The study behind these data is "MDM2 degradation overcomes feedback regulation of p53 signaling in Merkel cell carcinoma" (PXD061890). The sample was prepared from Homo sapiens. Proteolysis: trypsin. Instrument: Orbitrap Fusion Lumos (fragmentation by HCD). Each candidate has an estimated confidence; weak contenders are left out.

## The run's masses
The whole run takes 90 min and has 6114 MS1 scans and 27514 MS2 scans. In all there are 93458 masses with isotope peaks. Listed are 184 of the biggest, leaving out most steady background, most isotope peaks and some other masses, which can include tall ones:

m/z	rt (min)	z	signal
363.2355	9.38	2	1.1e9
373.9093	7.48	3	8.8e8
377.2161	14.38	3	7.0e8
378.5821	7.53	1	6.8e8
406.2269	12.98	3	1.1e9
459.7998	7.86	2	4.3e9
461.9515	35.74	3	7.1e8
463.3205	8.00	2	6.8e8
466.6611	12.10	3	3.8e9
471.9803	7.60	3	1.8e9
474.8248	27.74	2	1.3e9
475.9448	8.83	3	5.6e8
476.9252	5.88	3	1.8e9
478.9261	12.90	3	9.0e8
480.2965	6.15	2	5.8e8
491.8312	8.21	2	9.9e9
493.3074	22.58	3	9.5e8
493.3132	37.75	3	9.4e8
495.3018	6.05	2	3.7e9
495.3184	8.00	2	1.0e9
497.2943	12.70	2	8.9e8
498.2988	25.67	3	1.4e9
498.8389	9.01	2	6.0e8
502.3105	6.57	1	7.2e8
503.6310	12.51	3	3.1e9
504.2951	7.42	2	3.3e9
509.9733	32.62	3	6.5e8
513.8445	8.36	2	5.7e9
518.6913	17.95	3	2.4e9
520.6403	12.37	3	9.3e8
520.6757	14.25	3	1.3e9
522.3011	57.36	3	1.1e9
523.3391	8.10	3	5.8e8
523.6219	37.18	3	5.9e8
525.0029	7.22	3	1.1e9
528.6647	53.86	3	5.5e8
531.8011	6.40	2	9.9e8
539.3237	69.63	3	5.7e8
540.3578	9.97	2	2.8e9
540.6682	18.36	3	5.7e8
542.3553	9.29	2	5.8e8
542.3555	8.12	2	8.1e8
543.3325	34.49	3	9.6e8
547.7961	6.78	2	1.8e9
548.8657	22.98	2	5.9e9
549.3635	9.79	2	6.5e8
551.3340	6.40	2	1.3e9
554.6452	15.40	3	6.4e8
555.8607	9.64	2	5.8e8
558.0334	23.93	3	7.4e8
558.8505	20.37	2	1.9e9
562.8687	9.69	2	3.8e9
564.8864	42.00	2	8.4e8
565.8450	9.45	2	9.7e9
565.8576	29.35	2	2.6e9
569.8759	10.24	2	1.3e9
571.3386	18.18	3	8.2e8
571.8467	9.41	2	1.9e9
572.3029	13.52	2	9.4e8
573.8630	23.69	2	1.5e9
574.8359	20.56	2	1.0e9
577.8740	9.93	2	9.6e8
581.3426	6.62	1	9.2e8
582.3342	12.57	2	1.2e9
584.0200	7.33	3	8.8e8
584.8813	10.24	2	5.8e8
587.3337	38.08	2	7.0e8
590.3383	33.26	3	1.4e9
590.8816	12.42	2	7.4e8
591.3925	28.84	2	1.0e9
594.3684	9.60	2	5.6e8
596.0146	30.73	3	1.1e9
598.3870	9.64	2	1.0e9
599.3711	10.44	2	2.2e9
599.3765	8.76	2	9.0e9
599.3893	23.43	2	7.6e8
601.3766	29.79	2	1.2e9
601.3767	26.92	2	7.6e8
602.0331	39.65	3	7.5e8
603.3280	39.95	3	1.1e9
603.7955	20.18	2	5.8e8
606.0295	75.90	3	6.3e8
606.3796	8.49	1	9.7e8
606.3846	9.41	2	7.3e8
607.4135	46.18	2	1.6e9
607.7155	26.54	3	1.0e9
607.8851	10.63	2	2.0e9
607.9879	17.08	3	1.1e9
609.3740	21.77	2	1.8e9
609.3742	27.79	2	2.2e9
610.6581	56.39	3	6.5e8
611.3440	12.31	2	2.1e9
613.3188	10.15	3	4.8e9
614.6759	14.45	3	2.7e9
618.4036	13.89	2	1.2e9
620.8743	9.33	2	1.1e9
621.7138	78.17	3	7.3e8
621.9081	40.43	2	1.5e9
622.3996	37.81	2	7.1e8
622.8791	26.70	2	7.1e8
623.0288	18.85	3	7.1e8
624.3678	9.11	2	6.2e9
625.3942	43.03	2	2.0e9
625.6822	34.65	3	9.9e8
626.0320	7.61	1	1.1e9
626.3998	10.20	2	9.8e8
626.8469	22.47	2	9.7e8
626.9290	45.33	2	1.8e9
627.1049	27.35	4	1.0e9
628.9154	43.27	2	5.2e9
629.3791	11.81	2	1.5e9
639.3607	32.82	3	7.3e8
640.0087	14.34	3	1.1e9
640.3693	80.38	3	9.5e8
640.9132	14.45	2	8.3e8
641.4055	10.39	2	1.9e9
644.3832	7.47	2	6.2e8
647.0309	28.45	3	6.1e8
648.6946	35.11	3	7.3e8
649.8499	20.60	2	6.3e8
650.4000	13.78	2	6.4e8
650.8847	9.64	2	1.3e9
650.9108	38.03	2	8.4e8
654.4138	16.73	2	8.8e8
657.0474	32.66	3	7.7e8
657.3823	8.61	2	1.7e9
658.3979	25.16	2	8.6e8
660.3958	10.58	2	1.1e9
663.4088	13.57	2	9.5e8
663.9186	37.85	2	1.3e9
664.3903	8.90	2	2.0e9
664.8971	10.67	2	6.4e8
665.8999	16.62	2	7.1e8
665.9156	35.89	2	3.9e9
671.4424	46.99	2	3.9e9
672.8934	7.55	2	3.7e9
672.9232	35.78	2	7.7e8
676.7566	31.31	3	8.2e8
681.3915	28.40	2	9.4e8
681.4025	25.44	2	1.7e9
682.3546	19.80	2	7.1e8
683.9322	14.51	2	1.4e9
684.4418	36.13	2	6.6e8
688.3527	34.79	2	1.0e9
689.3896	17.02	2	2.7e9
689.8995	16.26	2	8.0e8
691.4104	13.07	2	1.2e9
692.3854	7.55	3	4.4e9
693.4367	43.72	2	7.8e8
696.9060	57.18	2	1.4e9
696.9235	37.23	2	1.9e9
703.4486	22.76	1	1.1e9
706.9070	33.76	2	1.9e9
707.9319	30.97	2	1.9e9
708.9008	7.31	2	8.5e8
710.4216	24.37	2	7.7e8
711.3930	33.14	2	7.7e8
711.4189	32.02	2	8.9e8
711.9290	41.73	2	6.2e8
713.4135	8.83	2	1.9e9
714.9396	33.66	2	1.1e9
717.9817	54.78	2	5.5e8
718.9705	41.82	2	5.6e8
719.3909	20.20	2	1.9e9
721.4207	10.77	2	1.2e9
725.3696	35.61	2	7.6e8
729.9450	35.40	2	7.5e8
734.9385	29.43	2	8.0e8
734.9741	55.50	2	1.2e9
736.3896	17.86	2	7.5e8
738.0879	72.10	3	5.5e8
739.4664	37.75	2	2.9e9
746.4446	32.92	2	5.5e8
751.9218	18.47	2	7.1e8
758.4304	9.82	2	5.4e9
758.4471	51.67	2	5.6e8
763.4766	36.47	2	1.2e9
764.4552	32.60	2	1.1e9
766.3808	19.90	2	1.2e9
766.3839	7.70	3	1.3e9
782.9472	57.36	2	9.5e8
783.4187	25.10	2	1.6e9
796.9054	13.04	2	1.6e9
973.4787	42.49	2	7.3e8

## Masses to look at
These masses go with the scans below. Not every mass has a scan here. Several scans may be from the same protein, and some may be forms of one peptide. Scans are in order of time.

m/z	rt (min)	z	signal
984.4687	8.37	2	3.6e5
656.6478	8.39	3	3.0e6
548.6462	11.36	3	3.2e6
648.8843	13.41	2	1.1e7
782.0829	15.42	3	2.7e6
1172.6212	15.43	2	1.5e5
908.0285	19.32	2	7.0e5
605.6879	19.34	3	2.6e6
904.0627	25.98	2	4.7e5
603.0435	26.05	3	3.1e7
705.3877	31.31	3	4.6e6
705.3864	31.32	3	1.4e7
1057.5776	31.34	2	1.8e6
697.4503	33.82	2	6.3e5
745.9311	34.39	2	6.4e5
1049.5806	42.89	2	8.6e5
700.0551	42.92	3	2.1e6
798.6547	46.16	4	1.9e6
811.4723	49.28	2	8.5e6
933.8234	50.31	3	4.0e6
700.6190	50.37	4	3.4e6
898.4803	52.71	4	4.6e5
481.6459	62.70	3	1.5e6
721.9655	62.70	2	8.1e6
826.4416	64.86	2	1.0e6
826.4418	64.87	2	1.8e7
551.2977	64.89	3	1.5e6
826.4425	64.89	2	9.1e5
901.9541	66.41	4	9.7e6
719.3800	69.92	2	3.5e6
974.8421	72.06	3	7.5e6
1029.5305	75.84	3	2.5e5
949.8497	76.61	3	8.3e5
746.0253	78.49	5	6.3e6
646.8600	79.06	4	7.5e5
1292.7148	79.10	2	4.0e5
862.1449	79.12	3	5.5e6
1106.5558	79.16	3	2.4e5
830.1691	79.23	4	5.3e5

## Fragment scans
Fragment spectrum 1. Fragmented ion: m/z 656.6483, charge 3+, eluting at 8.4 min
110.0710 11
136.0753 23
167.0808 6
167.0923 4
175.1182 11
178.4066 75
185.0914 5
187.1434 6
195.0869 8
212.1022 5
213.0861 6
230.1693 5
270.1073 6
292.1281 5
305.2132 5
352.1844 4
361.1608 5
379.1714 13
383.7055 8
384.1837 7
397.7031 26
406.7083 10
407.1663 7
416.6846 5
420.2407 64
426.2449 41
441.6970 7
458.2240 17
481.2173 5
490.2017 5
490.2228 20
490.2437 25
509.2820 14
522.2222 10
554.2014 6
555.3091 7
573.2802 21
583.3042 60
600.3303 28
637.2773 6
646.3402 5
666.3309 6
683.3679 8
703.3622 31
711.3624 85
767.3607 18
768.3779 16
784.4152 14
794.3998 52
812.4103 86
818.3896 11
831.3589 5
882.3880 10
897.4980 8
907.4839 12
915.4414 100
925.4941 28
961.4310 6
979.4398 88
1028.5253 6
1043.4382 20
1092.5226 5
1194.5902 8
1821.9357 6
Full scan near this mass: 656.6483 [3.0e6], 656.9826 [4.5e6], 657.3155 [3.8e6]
Assigned peaks:
979.4398: y9-CH4SO
812.4103: b4
711.3624: b3
420.2407: b1
583.3042: b2
794.3998: b4-H2O
426.2449: y4-CH4SO
925.4941: b5
490.2437: y4
136.0753: Imm-Y
573.2802: y5-CH4SO
490.2228: y9-CH4SO^2
1043.4382: y9
767.3607: y7-CH4SO
784.4152: a4
907.4839: b5-H2O
110.0710: Imm-H
175.1182: y1
882.3880: y8-CH4SO
522.2222: y9^2
683.3679: a3
195.0869: int(GH)
897.4980: a5
1194.5902: b8
407.1663: int(PDGH)
555.3091: a2
270.1073: int(PDG)
213.0861: int(PD)
554.2014: int(PDGHM[Oxidation])
666.3309: b9^2
637.2773: y5
831.3589: y7
1092.5226: y10-CH4SO
185.0914: int(PD-CO)
292.1281: int(YQ)
305.2132: tag ion
167.0923: int(GH-CO)
Sequence: [TMTpro]-DYQTLPDGHM[Oxidation]PAM[Oxidation]R
Estimated confidence: secure, 99%
Other contenders: n/a
Source protein: Actin-binding LIM protein 1 (ABLIM1, O14639)

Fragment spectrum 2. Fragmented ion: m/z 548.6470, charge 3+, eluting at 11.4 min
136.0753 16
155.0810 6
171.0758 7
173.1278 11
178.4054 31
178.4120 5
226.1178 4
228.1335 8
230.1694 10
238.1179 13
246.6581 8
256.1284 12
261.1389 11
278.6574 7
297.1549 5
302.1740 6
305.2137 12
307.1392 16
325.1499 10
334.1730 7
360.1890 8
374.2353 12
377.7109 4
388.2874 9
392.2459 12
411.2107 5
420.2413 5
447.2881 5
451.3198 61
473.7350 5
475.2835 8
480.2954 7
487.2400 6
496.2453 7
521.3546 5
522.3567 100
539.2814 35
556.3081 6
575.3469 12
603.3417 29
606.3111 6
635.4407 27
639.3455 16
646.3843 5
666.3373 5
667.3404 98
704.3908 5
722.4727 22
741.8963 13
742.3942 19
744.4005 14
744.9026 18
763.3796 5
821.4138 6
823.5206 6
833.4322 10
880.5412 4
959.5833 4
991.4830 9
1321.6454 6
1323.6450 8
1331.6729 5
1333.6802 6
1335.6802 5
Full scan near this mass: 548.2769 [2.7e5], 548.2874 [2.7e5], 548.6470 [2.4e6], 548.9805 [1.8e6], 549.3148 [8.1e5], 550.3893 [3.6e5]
Assigned peaks:
522.3567: y2
667.3404: b3
451.3198: y1
539.2814: b2
603.3417: b3-CH4SO
635.4407: y3
722.4727: y4
639.3455: a3
238.1179: int(PGT-H2O)
305.2137: tag ion
256.1284: int(PGT)
392.2459: b1
991.4830: b7-H2O
475.2835: b2-CH4SO
480.2954: y7-H2O^2
155.0810: int(PG)
821.4138: b5
823.5206: y5
959.5833: y7-H2O
226.1178: int(QP)
880.5412: y6
Sequence: [TMTpro]-SM[Oxidation]QPGTSLAK[TMTpro]
Estimated confidence: secure, 99%
Other contenders: n/a
Source protein: tRNA methyltransferase 10 homolog C (TRMT10C, Q7L0Y3)

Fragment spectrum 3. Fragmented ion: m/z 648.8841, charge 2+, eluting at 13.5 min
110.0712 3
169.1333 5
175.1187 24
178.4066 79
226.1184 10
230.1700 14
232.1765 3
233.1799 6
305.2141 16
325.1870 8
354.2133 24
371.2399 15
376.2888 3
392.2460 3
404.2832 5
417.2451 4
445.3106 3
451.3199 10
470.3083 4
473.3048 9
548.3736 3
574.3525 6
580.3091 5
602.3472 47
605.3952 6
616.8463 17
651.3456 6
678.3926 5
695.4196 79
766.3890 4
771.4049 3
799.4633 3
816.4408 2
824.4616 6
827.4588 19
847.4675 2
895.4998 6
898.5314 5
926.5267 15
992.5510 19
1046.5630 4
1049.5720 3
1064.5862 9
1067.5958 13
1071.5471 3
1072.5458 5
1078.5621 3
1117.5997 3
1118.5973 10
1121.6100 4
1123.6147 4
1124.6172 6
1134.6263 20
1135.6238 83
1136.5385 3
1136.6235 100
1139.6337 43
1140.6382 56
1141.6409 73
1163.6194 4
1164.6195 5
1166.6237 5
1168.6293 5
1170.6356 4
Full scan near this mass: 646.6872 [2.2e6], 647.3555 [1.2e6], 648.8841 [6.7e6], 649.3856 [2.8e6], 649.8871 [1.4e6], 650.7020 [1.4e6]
Assigned peaks:
695.4196: y6
602.3472: b3
175.1187: y1
354.2133: y3-NH3
827.4588: b5
305.2141: tag ion
926.5267: b6
371.2399: y3
473.3048: b2
325.1870: int(PQV)
574.3525: a3
895.4998: y8
824.4616: y7
678.3926: y6-NH3
898.5314: a6
470.3083: y4
445.3106: a2
799.4633: a5
Sequence: [TMTpro]-PAEPQVPVR
Estimated confidence: secure, 99%
Other contenders: n/a
Source protein: Mitogen-activated protein kinase kinase kinase kinase 4 (MAP4K4, O95819)

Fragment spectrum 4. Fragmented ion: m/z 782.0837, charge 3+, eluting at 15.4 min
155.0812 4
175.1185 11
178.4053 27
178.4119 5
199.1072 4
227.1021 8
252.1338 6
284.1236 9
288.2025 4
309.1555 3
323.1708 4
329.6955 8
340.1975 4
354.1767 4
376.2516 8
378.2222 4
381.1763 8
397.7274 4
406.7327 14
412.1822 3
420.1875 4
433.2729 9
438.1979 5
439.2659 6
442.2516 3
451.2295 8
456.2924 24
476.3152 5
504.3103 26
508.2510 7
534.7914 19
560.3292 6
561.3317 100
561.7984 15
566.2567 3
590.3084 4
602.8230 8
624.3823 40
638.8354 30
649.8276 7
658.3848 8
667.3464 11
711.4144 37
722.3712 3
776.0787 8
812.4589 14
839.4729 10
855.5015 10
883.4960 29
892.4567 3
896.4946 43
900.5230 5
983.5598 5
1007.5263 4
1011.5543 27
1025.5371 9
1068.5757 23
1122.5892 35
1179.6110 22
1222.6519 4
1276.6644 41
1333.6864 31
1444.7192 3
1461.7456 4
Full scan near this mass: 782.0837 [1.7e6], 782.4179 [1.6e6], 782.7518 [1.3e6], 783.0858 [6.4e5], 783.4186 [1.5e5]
Assigned peaks:
561.3317: b4
896.4946: y9
1276.6644: y13
624.3823: y6
711.4144: y7
1122.5892: y11
1333.6864: y14
638.8354: y13^2
883.4960: b8
1011.5543: b9
504.3103: b3
456.2924: y4
1068.5757: b10
1179.6110: y12
561.7984: y11^2
812.4589: b7
667.3464: y14^2
175.1185: y1
855.5015: a8
839.4729: y8
433.2729: b2
1025.5371: y10
284.1236: int(GPE)
227.1021: int(PE)
776.0787: p-H2O^3
376.2516: b1
658.3848: b5
381.1763: int(PGPE)
451.2295: int(PPGAQ)
508.2510: int(PPGAQG)
439.2659: y4-NH3
252.1338: int(GPP)
476.3152: a3
983.5598: a9
438.1979: int(PGPEG)
199.1072: int(PE-CO)
1007.5263: y10-H2O
288.2025: y2
155.0812: int(GP)
1461.7456: y15
323.1708: int(AGPP)
1222.6519: b12
354.1767: int(PGAQ)
590.3084: y12^2
722.3712: y15-H2O^2
412.1822: int(PEGQ)
1444.7192: y15-NH3
892.4567: y19^2
566.2567: int(PGPEGQ)
309.1555: int(GPPG)
Sequence: [TMTpro]-AGAGPPGAQGPGPEGQSPAPALR
Estimated confidence: secure, 99%
Other contenders: n/a
Source protein: Ras and Rab interactor-like protein (RINL, Q6ZS11)

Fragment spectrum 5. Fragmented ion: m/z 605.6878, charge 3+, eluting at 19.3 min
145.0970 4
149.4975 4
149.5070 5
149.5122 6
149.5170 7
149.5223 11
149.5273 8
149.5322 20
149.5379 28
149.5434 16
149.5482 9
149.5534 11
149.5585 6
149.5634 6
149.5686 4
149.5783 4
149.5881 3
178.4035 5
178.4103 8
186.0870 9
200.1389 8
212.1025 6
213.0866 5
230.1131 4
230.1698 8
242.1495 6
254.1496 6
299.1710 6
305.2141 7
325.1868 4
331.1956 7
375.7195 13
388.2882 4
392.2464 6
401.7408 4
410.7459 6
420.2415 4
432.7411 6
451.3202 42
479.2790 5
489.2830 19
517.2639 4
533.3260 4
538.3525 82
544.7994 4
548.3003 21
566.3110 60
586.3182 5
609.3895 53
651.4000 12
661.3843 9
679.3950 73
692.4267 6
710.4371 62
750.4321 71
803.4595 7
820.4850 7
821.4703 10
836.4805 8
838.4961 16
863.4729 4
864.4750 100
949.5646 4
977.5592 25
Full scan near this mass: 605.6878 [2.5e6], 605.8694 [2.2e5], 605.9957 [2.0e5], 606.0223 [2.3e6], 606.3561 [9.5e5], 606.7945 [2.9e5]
Assigned peaks:
864.4750: b6
538.3525: y2
679.3950: b4
750.4321: b5
710.4371: y4
566.3110: b3
609.3895: y3
451.3202: y1
977.5592: b7
548.3003: b3-H2O
838.4961: y5
651.4000: a4
821.4703: y5-NH3
661.3843: b4-H2O
186.0870: int(AN)
836.4805: a6
820.4850: y5-H2O
305.2141: tag ion
299.1710: int(IAN)
212.1025: int(QT-H2O)
242.1495: int(LQ)
410.7459: y5-H2O^2
392.2464: b1
692.4267: y4-H2O
479.2790: b2
949.5646: a7
230.1131: int(QT)
Sequence: [TMTpro]-SSSIANLQTASK[TMTpro]
Estimated confidence: secure, 99%
Other contenders: n/a
Source protein: DmX-like protein 2 (DMXL2, Q8TDJ6)

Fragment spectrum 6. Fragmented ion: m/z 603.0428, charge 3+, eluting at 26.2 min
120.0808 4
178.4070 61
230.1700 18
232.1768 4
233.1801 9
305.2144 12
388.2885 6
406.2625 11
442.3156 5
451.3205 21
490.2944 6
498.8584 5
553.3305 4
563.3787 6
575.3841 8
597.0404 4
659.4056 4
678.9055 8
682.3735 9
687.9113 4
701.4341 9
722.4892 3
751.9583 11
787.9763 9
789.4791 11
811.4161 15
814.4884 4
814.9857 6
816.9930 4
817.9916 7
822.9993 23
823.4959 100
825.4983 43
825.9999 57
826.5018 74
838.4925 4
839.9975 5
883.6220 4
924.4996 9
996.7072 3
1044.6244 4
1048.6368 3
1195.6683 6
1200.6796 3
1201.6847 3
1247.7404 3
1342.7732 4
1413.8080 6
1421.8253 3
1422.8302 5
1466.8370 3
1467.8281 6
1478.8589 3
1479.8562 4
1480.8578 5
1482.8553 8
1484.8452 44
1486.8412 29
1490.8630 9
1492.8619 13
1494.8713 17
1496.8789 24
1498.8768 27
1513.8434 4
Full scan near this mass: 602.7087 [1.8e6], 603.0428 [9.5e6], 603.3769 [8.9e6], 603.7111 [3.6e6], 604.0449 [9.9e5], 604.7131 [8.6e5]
Assigned peaks:
451.3205: y1
811.4161: b4
305.2144: tag ion
406.2625: b1
701.4341: y6^2
682.3735: b3
924.4996: b5
678.9055: b6^2
563.3787: y4^2
498.8584: y3^2
442.3156: y2^2
553.3305: b2
883.6220: y2
597.0404: p-H2O^3
120.0808: Imm-F
996.7072: y3
Sequence: [TMTpro]-TFEELK[TMTpro]K[TMTpro]
Estimated confidence: probable, 90%
Other contenders: n/a
Source protein: Cell division cycle 5-like protein (CDC5L, Q99459)

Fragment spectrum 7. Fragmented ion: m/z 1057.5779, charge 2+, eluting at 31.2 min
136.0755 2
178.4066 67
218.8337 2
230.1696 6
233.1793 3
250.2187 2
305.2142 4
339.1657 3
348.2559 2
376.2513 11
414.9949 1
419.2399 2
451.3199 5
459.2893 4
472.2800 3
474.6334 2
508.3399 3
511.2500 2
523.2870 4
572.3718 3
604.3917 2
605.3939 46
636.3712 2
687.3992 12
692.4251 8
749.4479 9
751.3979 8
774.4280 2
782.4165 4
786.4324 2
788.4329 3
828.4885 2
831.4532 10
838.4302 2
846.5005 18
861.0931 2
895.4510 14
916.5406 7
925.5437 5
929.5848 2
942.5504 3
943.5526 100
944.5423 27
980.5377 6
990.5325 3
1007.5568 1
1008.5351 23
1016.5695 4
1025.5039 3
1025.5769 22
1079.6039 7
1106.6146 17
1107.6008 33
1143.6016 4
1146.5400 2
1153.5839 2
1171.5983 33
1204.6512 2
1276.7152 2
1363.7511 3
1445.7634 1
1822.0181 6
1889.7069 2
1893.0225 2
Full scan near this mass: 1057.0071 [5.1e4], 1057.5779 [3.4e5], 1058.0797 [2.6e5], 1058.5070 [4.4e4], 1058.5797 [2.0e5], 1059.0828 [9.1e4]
Assigned peaks:
943.5526: y7
605.3939: y3
1107.6008: b8-CH4SO
1171.5983: b8
944.5423: b7-CH4SO
1008.5351: b7
1025.5769: p-CH4SO^2
846.5005: y6
1106.6146: y8
895.4510: b6
687.3992: b4-CH4SO
376.2513: b1
831.4532: b6-CH4SO
749.4479: y5
751.3979: b4
692.4251: y4
980.5377: a7
451.3199: y1
925.5437: y7-H2O
459.2893: b2-CH4SO
523.2870: b2
305.2142: tag ion
1143.6016: a8
472.2800: y7^2
1363.7511: y11
990.5325: b7-H2O
339.1657: int(PPGS)
572.3718: b3-CH4SO
508.3399: y2
136.0755: Imm-Y
838.4302: b5
774.4280: b5-CH4SO
1204.6512: b9-CH4SO
828.4885: y6-H2O
1276.7152: y10
1153.5839: b8-H2O
636.3712: b3
348.2559: a1
1445.7634: b12-CH4SO
Sequence: [TMTpro]-AM[Oxidation]LDSGIYPPGSPGK[TMTpro]
Estimated confidence: secure, 99%
Other contenders: n/a
Source protein: SNARE-associated protein Snapin (SNAPIN, O95295)

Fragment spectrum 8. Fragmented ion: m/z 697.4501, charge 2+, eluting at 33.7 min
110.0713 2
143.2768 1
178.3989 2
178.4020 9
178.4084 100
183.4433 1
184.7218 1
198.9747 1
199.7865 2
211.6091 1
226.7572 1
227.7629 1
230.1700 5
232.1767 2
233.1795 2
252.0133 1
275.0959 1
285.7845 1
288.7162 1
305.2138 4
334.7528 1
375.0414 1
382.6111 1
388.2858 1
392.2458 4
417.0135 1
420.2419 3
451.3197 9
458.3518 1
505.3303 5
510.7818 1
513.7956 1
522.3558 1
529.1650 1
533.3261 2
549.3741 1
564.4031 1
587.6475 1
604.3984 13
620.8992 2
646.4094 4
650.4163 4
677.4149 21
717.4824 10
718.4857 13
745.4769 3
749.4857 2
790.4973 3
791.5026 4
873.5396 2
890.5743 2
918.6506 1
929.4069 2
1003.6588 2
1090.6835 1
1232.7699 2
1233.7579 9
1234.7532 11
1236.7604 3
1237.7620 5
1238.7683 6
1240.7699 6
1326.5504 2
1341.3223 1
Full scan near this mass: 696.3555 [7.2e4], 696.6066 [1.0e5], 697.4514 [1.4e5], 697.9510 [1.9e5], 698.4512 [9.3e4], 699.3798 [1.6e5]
Assigned peaks:
677.4149: y3
604.3984: b3
717.4824: b4
451.3197: y1
505.3303: b2
392.2458: b1
305.2138: tag ion
790.4973: y4
Sequence: [TMTpro]-SLVIPEK[TMTpro]
Estimated confidence: probable, 90%
Other contenders: n/a
Source protein: Small ribosomal subunit protein uS13 (RPS18, P62269)

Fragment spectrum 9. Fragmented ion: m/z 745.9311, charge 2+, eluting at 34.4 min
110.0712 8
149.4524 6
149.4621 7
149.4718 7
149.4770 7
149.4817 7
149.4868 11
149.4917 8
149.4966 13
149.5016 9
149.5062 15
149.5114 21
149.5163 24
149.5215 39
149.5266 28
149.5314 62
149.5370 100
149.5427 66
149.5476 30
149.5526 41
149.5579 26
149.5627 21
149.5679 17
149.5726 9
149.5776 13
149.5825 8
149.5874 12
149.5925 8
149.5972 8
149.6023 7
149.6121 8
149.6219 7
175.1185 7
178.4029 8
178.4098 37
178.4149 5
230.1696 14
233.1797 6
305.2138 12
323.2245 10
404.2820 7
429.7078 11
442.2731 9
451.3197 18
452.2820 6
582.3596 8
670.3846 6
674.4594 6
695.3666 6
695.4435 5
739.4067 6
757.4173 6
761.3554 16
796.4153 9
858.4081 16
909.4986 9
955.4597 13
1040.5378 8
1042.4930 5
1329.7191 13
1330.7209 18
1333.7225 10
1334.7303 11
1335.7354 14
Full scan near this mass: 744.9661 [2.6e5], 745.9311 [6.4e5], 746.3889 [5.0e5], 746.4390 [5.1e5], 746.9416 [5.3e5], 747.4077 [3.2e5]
Assigned peaks:
451.3197: y1
305.2138: tag ion
909.4986: b5
796.4153: b4
582.3596: y2
1040.5378: b6
452.2820: b1
695.3666: b3
695.4435: y3
Sequence: [TMTpro]-FNETLMK[TMTpro]
Estimated confidence: probable, 90%
Other contenders: n/a
Source protein: WD repeat-containing protein 36 (WDR36, Q8NI36)

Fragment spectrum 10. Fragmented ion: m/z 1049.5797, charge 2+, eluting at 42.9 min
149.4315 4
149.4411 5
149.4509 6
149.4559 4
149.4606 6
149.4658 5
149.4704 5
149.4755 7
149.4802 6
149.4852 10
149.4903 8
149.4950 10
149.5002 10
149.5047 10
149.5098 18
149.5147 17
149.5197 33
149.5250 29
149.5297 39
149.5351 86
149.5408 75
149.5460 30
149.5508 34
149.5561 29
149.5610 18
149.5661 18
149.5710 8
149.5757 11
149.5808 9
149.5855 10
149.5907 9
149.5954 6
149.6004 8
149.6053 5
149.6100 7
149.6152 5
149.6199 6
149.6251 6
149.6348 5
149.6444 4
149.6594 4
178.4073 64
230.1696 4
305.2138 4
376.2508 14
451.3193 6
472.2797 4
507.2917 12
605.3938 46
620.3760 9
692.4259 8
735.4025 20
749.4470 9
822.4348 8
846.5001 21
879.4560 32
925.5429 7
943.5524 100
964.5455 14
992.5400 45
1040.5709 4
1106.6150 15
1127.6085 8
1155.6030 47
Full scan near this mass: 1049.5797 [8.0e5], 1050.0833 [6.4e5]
Against scan 7, this peptide measures about 16.00 Da lighter. Recurring here: that scan's y1, y3, y4, y5, y6, y7, y7^2 and y8. Shifted by that mass: that scan's b2 to 507.2917, b3 to 620.3760, b4 to 735.4025, b5 to 822.4348, b6 to 879.4560.
Assigned peaks:
943.5524: y7
1155.6030: b8
605.3938: y3
992.5400: b7
879.4560: b6
846.5001: y6
735.4025: b4
1106.6150: y8
964.5455: a7
376.2508: b1
507.2917: b2
749.4470: y5
620.3760: b3
1127.6085: a8
692.4259: y4
822.4348: b5
925.5429: y7-H2O
451.3193: y1
472.2797: y7^2
1040.5709: p-H2O^2
305.2138: tag ion
Sequence: [TMTpro]-AMLDSGIYPPGSPGK[TMTpro]
Estimated confidence: secure, 99%
Other contenders: n/a
Source protein: SNARE-associated protein Snapin (SNAPIN, O95295)

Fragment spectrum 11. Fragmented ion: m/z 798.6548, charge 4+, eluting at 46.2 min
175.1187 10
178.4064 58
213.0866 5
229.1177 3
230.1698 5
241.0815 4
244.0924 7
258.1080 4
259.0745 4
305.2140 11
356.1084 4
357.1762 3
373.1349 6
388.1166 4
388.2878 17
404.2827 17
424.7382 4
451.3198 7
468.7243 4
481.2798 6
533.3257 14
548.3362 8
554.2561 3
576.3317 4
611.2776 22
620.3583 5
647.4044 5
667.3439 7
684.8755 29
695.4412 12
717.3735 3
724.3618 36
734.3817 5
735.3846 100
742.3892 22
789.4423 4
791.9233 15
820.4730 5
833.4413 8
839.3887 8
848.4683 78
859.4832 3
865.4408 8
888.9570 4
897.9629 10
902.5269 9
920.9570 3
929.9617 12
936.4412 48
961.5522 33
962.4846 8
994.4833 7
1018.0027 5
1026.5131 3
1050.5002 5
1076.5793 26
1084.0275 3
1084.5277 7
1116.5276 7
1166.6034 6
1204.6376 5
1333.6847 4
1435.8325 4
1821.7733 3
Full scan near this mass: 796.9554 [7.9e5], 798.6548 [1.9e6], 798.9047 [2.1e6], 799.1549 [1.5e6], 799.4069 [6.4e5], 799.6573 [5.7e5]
Assigned peaks:
735.3846: b4
848.4683: b5
936.4412: y8
724.3618: y6
961.5522: b6
684.8755: y9^2
1076.5793: b7
742.3892: y10^2
611.2776: y5
404.2827: b1
791.9233: y11^2
533.3257: b2
929.9617: y13^2
305.2140: tag ion
897.9629: y13-CH4SO^2
175.1187: y1
865.4408: y12^2
962.4846: y14-CH4SO^2
548.3362: int(DK[TMTpro])
839.3887: y7
833.4413: y12-CH4SO^2
244.0924: int(DQ)
994.4833: y14^2
373.1349: int(DQE)
1204.6376: b8
647.4044: int(VDK[TMTpro])
213.0866: int(PD)
620.3583: b3
820.4730: a5
258.1080: int(QE)
1333.6847: b9
468.7243: y8^2
554.2561: y4
717.3735: b4-H2O
357.1762: int(LDQ)
229.1177: int(DL)
920.9570: y13-H2O^2
Sequence: [TMTpro]-VESDLLDQEEM[Oxidation]VDK[TMTpro]PDIGSYER
Estimated confidence: secure, 99%
Other contenders: n/a
Source protein: DmX-like protein 2 (DMXL2, Q8TDJ6)

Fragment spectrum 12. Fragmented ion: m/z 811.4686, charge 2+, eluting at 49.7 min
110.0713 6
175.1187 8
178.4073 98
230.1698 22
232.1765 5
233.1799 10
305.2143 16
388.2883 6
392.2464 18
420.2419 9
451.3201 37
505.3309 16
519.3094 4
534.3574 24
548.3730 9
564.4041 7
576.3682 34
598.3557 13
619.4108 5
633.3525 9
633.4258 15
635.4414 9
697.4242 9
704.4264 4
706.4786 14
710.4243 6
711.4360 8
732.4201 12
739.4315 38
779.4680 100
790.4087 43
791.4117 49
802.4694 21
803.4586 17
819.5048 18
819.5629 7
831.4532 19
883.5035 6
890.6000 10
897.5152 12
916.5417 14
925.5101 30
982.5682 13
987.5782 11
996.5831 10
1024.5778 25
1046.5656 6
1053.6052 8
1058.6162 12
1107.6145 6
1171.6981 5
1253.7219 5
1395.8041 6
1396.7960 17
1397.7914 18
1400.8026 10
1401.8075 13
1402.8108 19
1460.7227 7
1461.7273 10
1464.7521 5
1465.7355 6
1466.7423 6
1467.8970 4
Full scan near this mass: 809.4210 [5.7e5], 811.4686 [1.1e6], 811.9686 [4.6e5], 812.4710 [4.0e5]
Assigned peaks:
779.4680: p-CH4SO^2
739.4315: b4
451.3201: y1
576.3682: b3
925.5101: b5
1024.5778: b6
534.3574: y2-CH4SO
802.4694: p-H2O^2
819.5048: y4-CH4SO
392.2464: b1
505.3309: b2
305.2143: tag ion
633.4258: y3-CH4SO
982.5682: y5-CH4SO
598.3557: y2
897.5152: a5
996.5831: a6
697.4242: y3
548.3730: a3
711.4360: a4
1053.6052: y6-CH4SO
883.5035: y4
1107.6145: b7-CH4SO
1046.5656: y5
Sequence: [TMTpro]-SLAYWVM[Oxidation]K[TMTpro]
Estimated confidence: secure, 99%
Other contenders: n/a
Source protein: DmX-like protein 2 (DMXL2, Q8TDJ6)
Another precursor seems to contribute: [TMTpro]-DVNVAIAAIK[TMTpro], 2+, precursor 811.51. Ions: b2 519.3094, y2 564.4041, b3 633.3525, y3 635.4414, y4 706.4786, b4 732.4201, b5 803.4586, y5 819.5629, y6 890.6000, b6 916.5417, b7 987.5782, b8 1058.6162, b9 1171.6981

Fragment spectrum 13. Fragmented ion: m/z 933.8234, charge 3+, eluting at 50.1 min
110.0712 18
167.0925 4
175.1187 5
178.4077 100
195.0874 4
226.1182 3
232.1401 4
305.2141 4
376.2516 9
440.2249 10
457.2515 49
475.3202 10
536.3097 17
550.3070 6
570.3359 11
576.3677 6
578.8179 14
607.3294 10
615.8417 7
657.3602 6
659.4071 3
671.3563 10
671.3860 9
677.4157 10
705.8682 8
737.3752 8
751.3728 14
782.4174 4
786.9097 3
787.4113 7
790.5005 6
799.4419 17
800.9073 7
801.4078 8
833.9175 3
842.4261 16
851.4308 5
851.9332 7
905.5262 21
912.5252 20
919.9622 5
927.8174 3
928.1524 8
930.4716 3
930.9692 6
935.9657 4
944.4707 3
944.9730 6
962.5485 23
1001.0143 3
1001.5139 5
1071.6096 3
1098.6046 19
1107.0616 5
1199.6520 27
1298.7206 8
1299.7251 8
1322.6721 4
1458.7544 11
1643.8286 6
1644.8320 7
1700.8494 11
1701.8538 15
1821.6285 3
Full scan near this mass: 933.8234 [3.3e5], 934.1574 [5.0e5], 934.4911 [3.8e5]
Assigned peaks:
457.2515: y4
1199.6520: y10
962.5485: b7
905.5262: b6
912.5252: y8
1098.6046: y9
110.0712: Imm-H
799.4419: y7
842.4261: b14-H2O^2
1701.8538: b14
751.3728: b12^2
578.8179: b9^2
1458.7544: y12
570.3359: y5
1700.8494: y15
440.2249: y4-NH3
677.4157: b4
671.3563: b11^2
475.3202: b2
607.3294: b10^2
671.3860: y6
376.2516: b1
1299.7251: y11 M+1
928.1524: p-NH3^3
1298.7206: y11
801.4078: b13^2 M+1
1644.8320: y14 M+1
800.9073: b13^2
851.9332: b14^2 M+1
550.3070: b8^2
576.3677: b3
790.5005: b5
944.9730: b15^2 M+1
1643.8286: y14
1107.0616: b18-NH3^2
1001.5139: b16^2 M+1
851.4308: b14^2
175.1187: y1
167.0925: int(GH-CO)
232.1401: y2
195.0874: int(GH)
305.2141: tag ion
935.9657: b15-NH3^2
782.4174: y7-NH3
1001.0143: b16^2
659.4071: b4-H2O
927.8174: p-H2O^3
226.1182: int(PQ)
944.4707: b15^2
Sequence: [TMTpro]-AVTTLDGHGGQC[Carbamidomethyl]VTWLQTLPQGR
Estimated confidence: secure, 99%
Other contenders: n/a
Source protein: Guanine nucleotide-binding protein subunit beta-like protein 1 (GNB1L, Q9BYB4)

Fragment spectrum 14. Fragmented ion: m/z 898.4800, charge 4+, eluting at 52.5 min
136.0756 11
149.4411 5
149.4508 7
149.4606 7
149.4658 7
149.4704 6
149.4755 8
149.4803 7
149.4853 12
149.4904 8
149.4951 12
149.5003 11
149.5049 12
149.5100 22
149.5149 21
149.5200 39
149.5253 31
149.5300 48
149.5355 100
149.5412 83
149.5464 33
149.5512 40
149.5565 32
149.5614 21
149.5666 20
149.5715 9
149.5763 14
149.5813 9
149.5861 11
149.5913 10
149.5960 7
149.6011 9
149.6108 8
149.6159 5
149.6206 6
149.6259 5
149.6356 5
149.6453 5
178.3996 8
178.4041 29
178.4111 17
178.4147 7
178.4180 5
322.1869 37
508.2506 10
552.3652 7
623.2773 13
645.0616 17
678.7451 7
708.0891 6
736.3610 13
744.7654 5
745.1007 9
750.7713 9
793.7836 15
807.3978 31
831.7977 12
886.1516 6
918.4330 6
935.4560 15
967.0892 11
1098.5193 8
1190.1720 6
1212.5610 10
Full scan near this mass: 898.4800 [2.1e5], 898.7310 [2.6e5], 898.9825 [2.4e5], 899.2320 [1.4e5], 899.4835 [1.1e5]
Assigned peaks:
322.1869: y2
807.3978: y7
645.0616: b9^3
935.4560: y8
793.7836: b13^3
623.2773: y5
736.3610: y6
831.7977: b14^3
967.0892: b9^2
136.0756: Imm-Y
508.2506: y4
1212.5610: y10
750.7713: b12^3
1098.5193: y9
678.7451: b10^3
552.3652: b7^3
886.1516: b15^3
918.4330: y8-NH3
1190.1720: b13^2
Sequence: [TMTpro]-K[TMTpro]K[TMTpro]PALGFYDTSEENYQALDADFR
Estimated confidence: secure, 99%
Other contenders: n/a
Source protein: Cell division cycle 5-like protein (CDC5L, Q99459)

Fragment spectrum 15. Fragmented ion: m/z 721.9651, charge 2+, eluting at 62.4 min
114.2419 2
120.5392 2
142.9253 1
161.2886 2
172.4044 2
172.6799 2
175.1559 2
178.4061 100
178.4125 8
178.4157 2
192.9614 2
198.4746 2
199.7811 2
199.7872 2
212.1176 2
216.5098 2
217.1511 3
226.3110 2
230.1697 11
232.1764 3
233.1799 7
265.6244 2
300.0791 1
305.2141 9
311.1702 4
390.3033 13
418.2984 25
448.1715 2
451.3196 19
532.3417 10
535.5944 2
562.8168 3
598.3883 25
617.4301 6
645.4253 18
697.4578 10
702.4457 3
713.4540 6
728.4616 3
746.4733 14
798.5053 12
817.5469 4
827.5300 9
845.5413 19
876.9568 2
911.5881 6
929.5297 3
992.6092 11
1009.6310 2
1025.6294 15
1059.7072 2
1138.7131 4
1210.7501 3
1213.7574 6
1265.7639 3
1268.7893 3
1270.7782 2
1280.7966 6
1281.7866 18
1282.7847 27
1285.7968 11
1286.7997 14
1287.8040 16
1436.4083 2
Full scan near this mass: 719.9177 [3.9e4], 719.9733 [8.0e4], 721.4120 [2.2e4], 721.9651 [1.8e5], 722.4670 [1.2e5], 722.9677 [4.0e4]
Assigned peaks:
418.2984: b1
598.3883: y2
451.3196: y1
845.5413: b5
645.4253: b3
1025.6294: y6
746.4733: b4
390.3033: a1
798.5053: y4
992.6092: b6
697.4578: y3
532.3417: b2
305.2141: tag ion
827.5300: b5-H2O
911.5881: y5
713.4540: p-NH3^2
617.4301: a3
817.5469: a5
728.4616: b4-H2O
Sequence: [TMTpro]-INLTVFK[TMTpro]
Estimated confidence: secure, 99%
Other contenders: n/a
Source protein: Zinc finger CCCH domain-containing protein 7A (ZC3H7A, Q8IWR0)

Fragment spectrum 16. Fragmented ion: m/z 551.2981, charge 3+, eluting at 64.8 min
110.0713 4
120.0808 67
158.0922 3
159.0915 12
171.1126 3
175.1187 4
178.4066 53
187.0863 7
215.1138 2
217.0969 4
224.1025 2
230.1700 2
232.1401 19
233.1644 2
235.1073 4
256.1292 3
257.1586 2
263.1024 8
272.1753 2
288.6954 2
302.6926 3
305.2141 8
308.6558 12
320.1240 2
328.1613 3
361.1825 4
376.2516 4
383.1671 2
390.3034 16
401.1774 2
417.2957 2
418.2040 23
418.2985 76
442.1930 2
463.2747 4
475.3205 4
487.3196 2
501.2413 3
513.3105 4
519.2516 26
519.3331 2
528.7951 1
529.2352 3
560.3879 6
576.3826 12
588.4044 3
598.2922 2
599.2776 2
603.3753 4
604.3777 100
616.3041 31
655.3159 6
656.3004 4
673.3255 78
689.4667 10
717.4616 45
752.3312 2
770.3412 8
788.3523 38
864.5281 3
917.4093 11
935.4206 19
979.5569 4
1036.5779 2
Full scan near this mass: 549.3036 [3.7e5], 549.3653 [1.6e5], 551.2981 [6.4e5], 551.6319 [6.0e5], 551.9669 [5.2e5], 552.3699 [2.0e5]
Assigned peaks:
604.3777: b2
673.3255: y7
418.2985: b1
120.0808: Imm-F
717.4616: b3
788.3523: y8
616.3041: y6
519.2516: y5
418.2040: y4
935.4206: y9
232.1401: y2
390.3034: a1
576.3826: a2
308.6558: y6^2
159.0915: Imm-W
917.4093: y9-H2O
689.4667: a3
770.3412: y8-H2O
305.2141: tag ion
263.1024: int(FD)
655.3159: y7-H2O
235.1073: int(FD-CO)
979.5569: b5
361.1825: y3
656.3004: y7-NH3
175.1187: y1
328.1613: y7-H2O^2
501.2413: y5-H2O
864.5281: b4
158.0922: y1-NH3
256.1292: int(GPT)
599.2776: y6-NH3
442.1930: int(PTGEG)
215.1138: y2-NH3
1036.5779: b6
401.1774: y4-NH3
320.1240: int(FDG)
598.2922: y6-H2O
Sequence: [TMTpro]-IWIFDGPTGEGR
Estimated confidence: secure, 99%
Other contenders: n/a
Source protein: WD repeat-containing protein 36 (WDR36, Q8NI36)

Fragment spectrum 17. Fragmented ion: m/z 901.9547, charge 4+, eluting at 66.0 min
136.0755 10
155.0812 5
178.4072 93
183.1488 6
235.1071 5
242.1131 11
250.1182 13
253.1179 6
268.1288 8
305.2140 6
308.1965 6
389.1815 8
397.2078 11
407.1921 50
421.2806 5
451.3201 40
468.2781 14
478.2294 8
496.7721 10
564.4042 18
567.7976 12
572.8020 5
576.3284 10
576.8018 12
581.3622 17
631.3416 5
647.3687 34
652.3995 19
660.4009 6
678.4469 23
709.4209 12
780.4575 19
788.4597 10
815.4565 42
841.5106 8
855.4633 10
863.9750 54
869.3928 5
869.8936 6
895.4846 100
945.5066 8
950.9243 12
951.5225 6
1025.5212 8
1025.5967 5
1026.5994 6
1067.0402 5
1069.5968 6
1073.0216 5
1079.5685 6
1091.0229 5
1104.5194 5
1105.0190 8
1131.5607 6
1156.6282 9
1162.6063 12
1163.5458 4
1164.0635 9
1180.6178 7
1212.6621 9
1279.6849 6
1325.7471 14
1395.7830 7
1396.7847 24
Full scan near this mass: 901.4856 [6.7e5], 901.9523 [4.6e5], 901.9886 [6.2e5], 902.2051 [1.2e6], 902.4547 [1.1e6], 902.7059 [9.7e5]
Assigned peaks: -
Sequence: none found

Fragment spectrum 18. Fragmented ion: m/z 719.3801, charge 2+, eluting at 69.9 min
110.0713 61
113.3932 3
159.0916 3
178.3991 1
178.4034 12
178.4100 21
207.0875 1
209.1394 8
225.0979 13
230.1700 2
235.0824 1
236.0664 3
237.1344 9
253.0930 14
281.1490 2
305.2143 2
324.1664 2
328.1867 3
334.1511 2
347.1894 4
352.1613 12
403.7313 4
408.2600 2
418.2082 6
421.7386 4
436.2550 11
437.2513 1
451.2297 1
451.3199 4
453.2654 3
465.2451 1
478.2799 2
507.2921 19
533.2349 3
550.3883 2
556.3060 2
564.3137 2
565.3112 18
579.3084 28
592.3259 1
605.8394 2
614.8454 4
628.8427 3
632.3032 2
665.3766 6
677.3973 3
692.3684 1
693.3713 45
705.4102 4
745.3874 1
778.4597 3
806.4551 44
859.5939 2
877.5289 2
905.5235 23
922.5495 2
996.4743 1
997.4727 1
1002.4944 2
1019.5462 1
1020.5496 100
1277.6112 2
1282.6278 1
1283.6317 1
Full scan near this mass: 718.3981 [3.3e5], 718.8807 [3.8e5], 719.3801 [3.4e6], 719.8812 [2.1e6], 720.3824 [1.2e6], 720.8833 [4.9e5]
Assigned peaks: -
Sequence: no confident match

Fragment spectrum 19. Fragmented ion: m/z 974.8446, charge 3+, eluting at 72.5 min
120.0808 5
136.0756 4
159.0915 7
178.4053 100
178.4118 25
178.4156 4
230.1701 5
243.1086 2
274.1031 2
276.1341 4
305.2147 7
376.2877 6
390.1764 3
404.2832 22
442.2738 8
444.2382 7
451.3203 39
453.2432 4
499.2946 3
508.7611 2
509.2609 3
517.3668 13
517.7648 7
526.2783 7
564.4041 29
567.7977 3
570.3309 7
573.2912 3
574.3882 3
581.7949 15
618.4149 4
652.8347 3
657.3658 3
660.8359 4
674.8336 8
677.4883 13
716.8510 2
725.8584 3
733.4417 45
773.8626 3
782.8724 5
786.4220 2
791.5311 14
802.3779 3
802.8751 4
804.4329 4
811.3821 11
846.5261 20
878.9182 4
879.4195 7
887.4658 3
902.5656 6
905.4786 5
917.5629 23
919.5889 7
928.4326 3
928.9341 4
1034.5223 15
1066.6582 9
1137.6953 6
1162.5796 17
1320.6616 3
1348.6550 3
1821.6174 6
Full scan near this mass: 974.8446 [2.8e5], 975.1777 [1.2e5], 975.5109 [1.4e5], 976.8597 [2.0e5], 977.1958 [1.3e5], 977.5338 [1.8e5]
Assigned peaks:
451.3203: y1
564.4041: y2
1162.5796: b8
581.7949: b8^2
1034.5223: b7
791.5311: y4
677.4883: y3
811.3821: b12^2
1066.6582: y6
442.2738: b1
674.8336: b9^2
570.3309: b3
444.2382: b6-H2O^2
919.5889: y5
517.7648: b7^2
159.0915: Imm-W
305.2147: tag ion
1137.6953: y7
902.5656: y5-NH3
782.8724: b11^2
905.4786: b6
120.0808: Imm-F
804.4329: b5
802.8751: b12-NH3^2
453.2432: b6^2
136.0756: Imm-Y
276.1341: int(FQ)
928.9341: b14^2 M+1
773.8626: b11-H2O^2
499.2946: b2
1348.6550: b9
928.4326: b14^2
390.1764: int(FQN)
887.4658: b6-H2O
657.3658: b4
802.3779: b12-H2O^2
1320.6616: a9
509.2609: b7-H2O^2 M+1
508.7611: b7-H2O^2
786.4220: b5-H2O
243.1086: int(QN)
716.8510: b10-NH3^2
274.1031: int(TDG)
Sequence: [TMTpro]-HGASFTEQWTDGYAFQNLIK[TMTpro] picked at isotope +1
Estimated confidence: secure, 99%
Other contenders: n/a
Source protein: Serine/threonine-protein kinase tousled-like 2 (TLK2, Q86UE8)

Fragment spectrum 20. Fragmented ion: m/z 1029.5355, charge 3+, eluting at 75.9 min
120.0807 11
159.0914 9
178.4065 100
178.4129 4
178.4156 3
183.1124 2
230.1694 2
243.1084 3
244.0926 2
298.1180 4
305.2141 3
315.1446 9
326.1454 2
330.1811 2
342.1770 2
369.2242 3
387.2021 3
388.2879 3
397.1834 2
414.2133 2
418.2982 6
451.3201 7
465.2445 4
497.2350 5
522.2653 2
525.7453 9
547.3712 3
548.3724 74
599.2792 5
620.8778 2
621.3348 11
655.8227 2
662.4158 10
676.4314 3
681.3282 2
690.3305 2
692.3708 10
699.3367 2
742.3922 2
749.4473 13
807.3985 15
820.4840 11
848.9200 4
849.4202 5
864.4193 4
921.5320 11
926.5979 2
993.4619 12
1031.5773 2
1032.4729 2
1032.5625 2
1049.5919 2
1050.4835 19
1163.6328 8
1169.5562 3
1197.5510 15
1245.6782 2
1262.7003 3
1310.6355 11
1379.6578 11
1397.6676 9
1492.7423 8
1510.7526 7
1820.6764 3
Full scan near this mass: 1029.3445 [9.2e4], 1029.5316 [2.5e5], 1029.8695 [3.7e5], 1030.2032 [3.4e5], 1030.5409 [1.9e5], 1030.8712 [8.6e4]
Assigned peaks:
548.3724: y2
1050.4835: b8
807.3985: b5
1197.5510: b9
749.4473: y4
993.4619: b7
1379.6578: b11-H2O
120.0807: Imm-F
820.4840: y5
621.3348: b3
921.5320: y6
1310.6355: b10
662.4158: y3
692.3708: b4
159.0914: Imm-W
315.1446: int(WQ)
1397.6676: b11
1492.7423: b12-H2O
1163.6328: y8
451.3201: y1
1510.7526: b12
465.2445: b1
864.4193: b6
387.2021: int(SIW)
1262.7003: y9
1169.5562: a9
243.1084: int(NQ)
305.2141: tag ion
1049.5919: y7
414.2133: int(WQV)
1032.5625: y7-NH3
244.0926: int(ADG)
1031.5773: y7-H2O
522.2653: b2
1245.6782: y9-NH3
1032.4729: b8-H2O
342.1770: int(QVN)
Sequence: [TMTpro]-C[Carbamidomethyl]GVADGEGFLSIWQVNQTASNPK[TMTpro]
Estimated confidence: secure, 99%
Other contenders: n/a
Source protein: DmX-like protein 2 (DMXL2, Q8TDJ6)

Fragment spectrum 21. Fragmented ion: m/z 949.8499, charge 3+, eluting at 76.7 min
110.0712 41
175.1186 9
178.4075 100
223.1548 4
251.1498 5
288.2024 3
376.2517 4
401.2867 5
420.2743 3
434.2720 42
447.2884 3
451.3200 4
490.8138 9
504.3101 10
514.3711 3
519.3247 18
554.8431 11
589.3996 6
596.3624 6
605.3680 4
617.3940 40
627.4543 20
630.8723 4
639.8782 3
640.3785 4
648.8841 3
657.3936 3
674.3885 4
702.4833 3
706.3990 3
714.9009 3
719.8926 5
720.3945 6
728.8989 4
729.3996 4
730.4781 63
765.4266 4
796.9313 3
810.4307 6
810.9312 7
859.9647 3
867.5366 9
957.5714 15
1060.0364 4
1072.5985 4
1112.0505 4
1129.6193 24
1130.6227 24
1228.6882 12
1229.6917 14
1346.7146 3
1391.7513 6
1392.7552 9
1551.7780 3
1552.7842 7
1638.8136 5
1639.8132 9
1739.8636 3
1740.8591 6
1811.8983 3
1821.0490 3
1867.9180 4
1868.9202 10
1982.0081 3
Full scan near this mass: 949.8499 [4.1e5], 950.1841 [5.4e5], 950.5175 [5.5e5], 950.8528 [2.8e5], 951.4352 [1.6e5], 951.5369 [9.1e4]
Assigned peaks:
730.4781: b5
434.2720: b6^2
110.0712: Imm-H
617.3940: b4
1130.6227: y10 M+1
1129.6193: y10
627.4543: y5
519.3247: b8^2
957.5714: y8
1229.6917: y11 M+1
1228.6882: y11
554.8431: b9^2
504.3101: b3
1639.8132: y14 M+1
175.1186: y1
490.8138: b7^2
867.5366: b6
1392.7552: y12 M+1
810.9312: b13^2 M+1
1391.7513: y12
720.3945: b12-H2O^2 M+1
589.3996: a4
596.3624: b10-H2O^2
810.4307: b13^2
251.1498: int(IH)
401.2867: y3
719.8926: b12-H2O^2
1638.8136: y14
605.3680: b10^2
223.1548: int(IH-CO)
729.3996: b12^2 M+1
728.8989: b12^2
376.2517: b1
640.3785: b11-H2O^2 M+1
1072.5985: y9
1867.9180: y17
447.2884: b2
639.8782: b11-H2O^2
1551.7780: y13
288.2024: y2
702.4833: a5
859.9647: b14^2
648.8841: b11^2
514.3711: y4
1739.8636: y15
Sequence: [TMTpro]-AAGIIHLGATSC[Carbamidomethyl]YVGDNTDLIILR
Estimated confidence: secure, 99%
Other contenders: n/a
Source protein: Adenylosuccinate lyase (ADSL, P30566)

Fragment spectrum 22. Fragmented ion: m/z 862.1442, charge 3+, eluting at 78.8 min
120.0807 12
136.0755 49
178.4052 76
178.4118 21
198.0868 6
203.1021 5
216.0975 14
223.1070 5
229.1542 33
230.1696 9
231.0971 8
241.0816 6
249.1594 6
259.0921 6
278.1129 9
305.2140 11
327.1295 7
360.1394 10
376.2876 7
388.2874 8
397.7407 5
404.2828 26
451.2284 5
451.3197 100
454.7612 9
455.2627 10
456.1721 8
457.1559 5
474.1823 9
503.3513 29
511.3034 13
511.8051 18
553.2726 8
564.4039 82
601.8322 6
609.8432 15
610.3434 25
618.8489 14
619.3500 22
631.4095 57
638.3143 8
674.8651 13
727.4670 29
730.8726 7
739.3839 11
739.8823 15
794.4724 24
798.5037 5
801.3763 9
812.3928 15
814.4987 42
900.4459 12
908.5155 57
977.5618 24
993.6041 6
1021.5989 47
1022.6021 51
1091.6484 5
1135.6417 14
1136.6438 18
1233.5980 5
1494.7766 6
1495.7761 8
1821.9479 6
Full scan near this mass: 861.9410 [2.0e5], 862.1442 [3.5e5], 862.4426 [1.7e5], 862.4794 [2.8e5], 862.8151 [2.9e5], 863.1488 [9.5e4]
Assigned peaks:
451.3197: y1
564.4039: y2
908.5155: b5
631.4095: b3
1022.6021: b6 M+1
136.0755: Imm-Y
1021.5989: b6
814.4987: y4
727.4670: y3
503.3513: b2
404.2828: b1
610.3434: y7^2
794.4724: b4
977.5618: y5
1136.6438: b7 M+1
1135.6417: b7
216.0975: int(NT)
674.8651: y8^2
305.2140: tag ion
360.1394: int(TEE)
474.1823: int(NTEE)
278.1129: int(YN)
1495.7761: b10 M+1
231.0971: int(TE)
376.2876: a1
993.6041: a6
259.0921: int(EE)
1494.7766: b10
601.8322: y7-NH3^2
241.0816: int(EE-H2O)
198.0868: int(NT-H2O)
203.1021: int(TE-CO)
Sequence: [TMTpro]-VVQYNINTEELYSYLK[TMTpro]
Estimated confidence: secure, 99%
Other contenders: n/a
Source protein: Actin-related protein 10 (ACTR10, Q9NZ32)

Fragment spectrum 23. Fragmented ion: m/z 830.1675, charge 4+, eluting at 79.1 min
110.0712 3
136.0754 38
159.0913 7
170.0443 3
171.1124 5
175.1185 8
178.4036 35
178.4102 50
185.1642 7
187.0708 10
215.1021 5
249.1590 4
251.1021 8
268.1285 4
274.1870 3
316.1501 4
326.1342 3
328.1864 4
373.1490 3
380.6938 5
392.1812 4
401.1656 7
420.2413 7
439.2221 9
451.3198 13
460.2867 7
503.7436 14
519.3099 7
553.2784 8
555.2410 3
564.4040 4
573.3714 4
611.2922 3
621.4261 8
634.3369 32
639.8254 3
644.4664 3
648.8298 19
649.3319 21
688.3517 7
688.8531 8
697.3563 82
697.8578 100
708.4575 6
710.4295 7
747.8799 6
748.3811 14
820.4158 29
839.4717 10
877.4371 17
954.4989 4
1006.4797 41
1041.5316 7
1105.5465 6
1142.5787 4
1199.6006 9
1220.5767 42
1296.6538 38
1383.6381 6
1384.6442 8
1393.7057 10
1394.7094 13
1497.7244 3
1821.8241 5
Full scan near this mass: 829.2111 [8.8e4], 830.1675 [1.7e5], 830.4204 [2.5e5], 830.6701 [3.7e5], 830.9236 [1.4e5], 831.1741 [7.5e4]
Assigned peaks:
697.8578: y13^2 M+1
697.3563: y13^2
1220.5767: b8
1006.4797: b6
136.0754: Imm-Y
1296.6538: y12
634.3369: b3
820.4158: b4
649.3319: y12^2 M+1
648.8298: y12^2
877.4371: b5
1394.7094: y13 M+1
839.4717: y7
1393.7057: y13
187.0708: int(GE)
1199.6006: y11
688.8531: y13-H2O^2 M+1
1384.6442: b9 M+1
175.1185: y1
1041.5316: y9
401.1656: int(GEVD)
460.2867: y4
688.3517: y13-H2O^2
519.3099: b2
710.4295: y6
159.0913: Imm-W
420.2413: b1
1105.5465: b7
747.8799: y14^2
1383.6381: b9
215.1021: int(VD)
1142.5787: y10
573.3714: y5
954.4989: y8
328.1864: int(IVD)
392.1812: int(DYL)
316.1501: int(VDT)
373.1490: int(WGE)
274.1870: y2
639.8254: y12-H2O^2
555.2410: int(PPGTSD)
110.0712: Imm-H
Sequence: [TMTpro]-DVDWGEVDYLIVDTPPGTSDEHLSVVR
Estimated confidence: secure, 99%
Other contenders: n/a
Source protein: Cytosolic Fe-S cluster assembly factor NUBP1 (NUBP1, P53384)

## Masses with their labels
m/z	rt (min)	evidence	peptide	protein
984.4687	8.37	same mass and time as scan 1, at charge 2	[TMTpro]-DYQTLPDGHM[Oxidation]PAM[Oxidation]R	ABLIM1
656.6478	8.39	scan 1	[TMTpro]-DYQTLPDGHM[Oxidation]PAM[Oxidation]R	ABLIM1
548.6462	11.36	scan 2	[TMTpro]-SM[Oxidation]QPGTSLAK[TMTpro]	TRMT10C
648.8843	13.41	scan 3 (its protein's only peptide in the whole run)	[TMTpro]-PAEPQVPVR	MAP4K4 (rests on one peptide)
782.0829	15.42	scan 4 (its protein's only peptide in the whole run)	[TMTpro]-AGAGPPGAQGPGPEGQSPAPALR	RINL (rests on one peptide)
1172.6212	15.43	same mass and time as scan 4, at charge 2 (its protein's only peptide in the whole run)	[TMTpro]-AGAGPPGAQGPGPEGQSPAPALR	RINL (rests on one peptide)
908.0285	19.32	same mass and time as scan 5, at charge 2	[TMTpro]-SSSIANLQTASK[TMTpro]	DMXL2
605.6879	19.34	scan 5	[TMTpro]-SSSIANLQTASK[TMTpro]	DMXL2
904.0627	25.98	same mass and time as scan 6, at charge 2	[TMTpro]-TFEELK[TMTpro]K[TMTpro]	CDC5L
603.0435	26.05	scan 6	[TMTpro]-TFEELK[TMTpro]K[TMTpro]	CDC5L
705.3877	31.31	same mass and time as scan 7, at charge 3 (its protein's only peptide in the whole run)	[TMTpro]-AM[Oxidation]LDSGIYPPGSPGK[TMTpro]	SNAPIN (rests on one peptide)
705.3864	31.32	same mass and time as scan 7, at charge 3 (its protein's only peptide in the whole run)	[TMTpro]-AM[Oxidation]LDSGIYPPGSPGK[TMTpro]	SNAPIN (rests on one peptide)
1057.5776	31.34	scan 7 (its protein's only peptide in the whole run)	[TMTpro]-AM[Oxidation]LDSGIYPPGSPGK[TMTpro]	SNAPIN (rests on one peptide)
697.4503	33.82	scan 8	[TMTpro]-SLVIPEK[TMTpro]	RPS18
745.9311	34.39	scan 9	[TMTpro]-FNETLMK[TMTpro]	WDR36
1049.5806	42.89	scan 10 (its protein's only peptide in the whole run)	[TMTpro]-AMLDSGIYPPGSPGK[TMTpro]	SNAPIN (rests on one peptide)
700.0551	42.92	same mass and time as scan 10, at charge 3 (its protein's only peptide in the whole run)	[TMTpro]-AMLDSGIYPPGSPGK[TMTpro]	SNAPIN (rests on one peptide)
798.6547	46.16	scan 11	[TMTpro]-VESDLLDQEEM[Oxidation]VDK[TMTpro]PDIGSYER	DMXL2
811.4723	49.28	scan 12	[TMTpro]-SLAYWVM[Oxidation]K[TMTpro]	DMXL2
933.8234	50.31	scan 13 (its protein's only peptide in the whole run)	[TMTpro]-AVTTLDGHGGQC[Carbamidomethyl]VTWLQTLPQGR	GNB1L (rests on one peptide)
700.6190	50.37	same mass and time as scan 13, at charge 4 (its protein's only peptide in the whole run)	[TMTpro]-AVTTLDGHGGQC[Carbamidomethyl]VTWLQTLPQGR	GNB1L (rests on one peptide)
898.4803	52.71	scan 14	[TMTpro]-K[TMTpro]K[TMTpro]PALGFYDTSEENYQALDADFR	CDC5L
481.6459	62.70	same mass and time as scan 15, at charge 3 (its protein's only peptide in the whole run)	[TMTpro]-INLTVFK[TMTpro]	ZC3H7A (rests on one peptide)
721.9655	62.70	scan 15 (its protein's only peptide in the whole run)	[TMTpro]-INLTVFK[TMTpro]	ZC3H7A (rests on one peptide)
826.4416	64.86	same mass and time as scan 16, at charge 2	[TMTpro]-IWIFDGPTGEGR	WDR36
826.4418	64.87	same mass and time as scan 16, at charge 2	[TMTpro]-IWIFDGPTGEGR	WDR36
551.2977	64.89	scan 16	[TMTpro]-IWIFDGPTGEGR	WDR36
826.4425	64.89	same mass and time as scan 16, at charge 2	[TMTpro]-IWIFDGPTGEGR	WDR36
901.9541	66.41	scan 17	unknown	-
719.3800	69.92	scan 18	unknown	-
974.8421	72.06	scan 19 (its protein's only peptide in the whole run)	[TMTpro]-HGASFTEQWTDGYAFQNLIK[TMTpro] picked at isotope +1	TLK2 (rests on one peptide)
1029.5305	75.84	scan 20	[TMTpro]-C[Carbamidomethyl]GVADGEGFLSIWQVNQTASNPK[TMTpro]	DMXL2
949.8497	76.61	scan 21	[TMTpro]-AAGIIHLGATSC[Carbamidomethyl]YVGDNTDLIILR	ADSL
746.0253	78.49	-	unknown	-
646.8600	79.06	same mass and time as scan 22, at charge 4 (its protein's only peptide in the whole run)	[TMTpro]-VVQYNINTEELYSYLK[TMTpro]	ACTR10 (rests on one peptide)
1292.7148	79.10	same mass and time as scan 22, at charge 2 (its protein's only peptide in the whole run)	[TMTpro]-VVQYNINTEELYSYLK[TMTpro]	ACTR10 (rests on one peptide)
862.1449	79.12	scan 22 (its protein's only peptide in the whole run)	[TMTpro]-VVQYNINTEELYSYLK[TMTpro]	ACTR10 (rests on one peptide)
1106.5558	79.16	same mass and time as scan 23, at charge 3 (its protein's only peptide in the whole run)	[TMTpro]-DVDWGEVDYLIVDTPPGTSDEHLSVVR	NUBP1 (rests on one peptide)
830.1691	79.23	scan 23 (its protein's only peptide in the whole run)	[TMTpro]-DVDWGEVDYLIVDTPPGTSDEHLSVVR	NUBP1 (rests on one peptide)

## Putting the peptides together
- Scans 5, 11, 12 and 20: 4 peptides of DmX-like protein 2 (DMXL2, Q8TDJ6). These scans cover residues 958-969, 1799-1806, 2105-2126 and 2821-2843 of its 3036 residues.
- Scans 6 and 14: 2 peptides of Cell division cycle 5-like protein (CDC5L, Q99459). These scans cover residues 218-240 and 751-757 of its 802 residues.
- Scans 9 and 16: 2 peptides of WD repeat-containing protein 36 (WDR36, Q8NI36). These scans cover residues 222-228 and 303-314 of its 895 residues.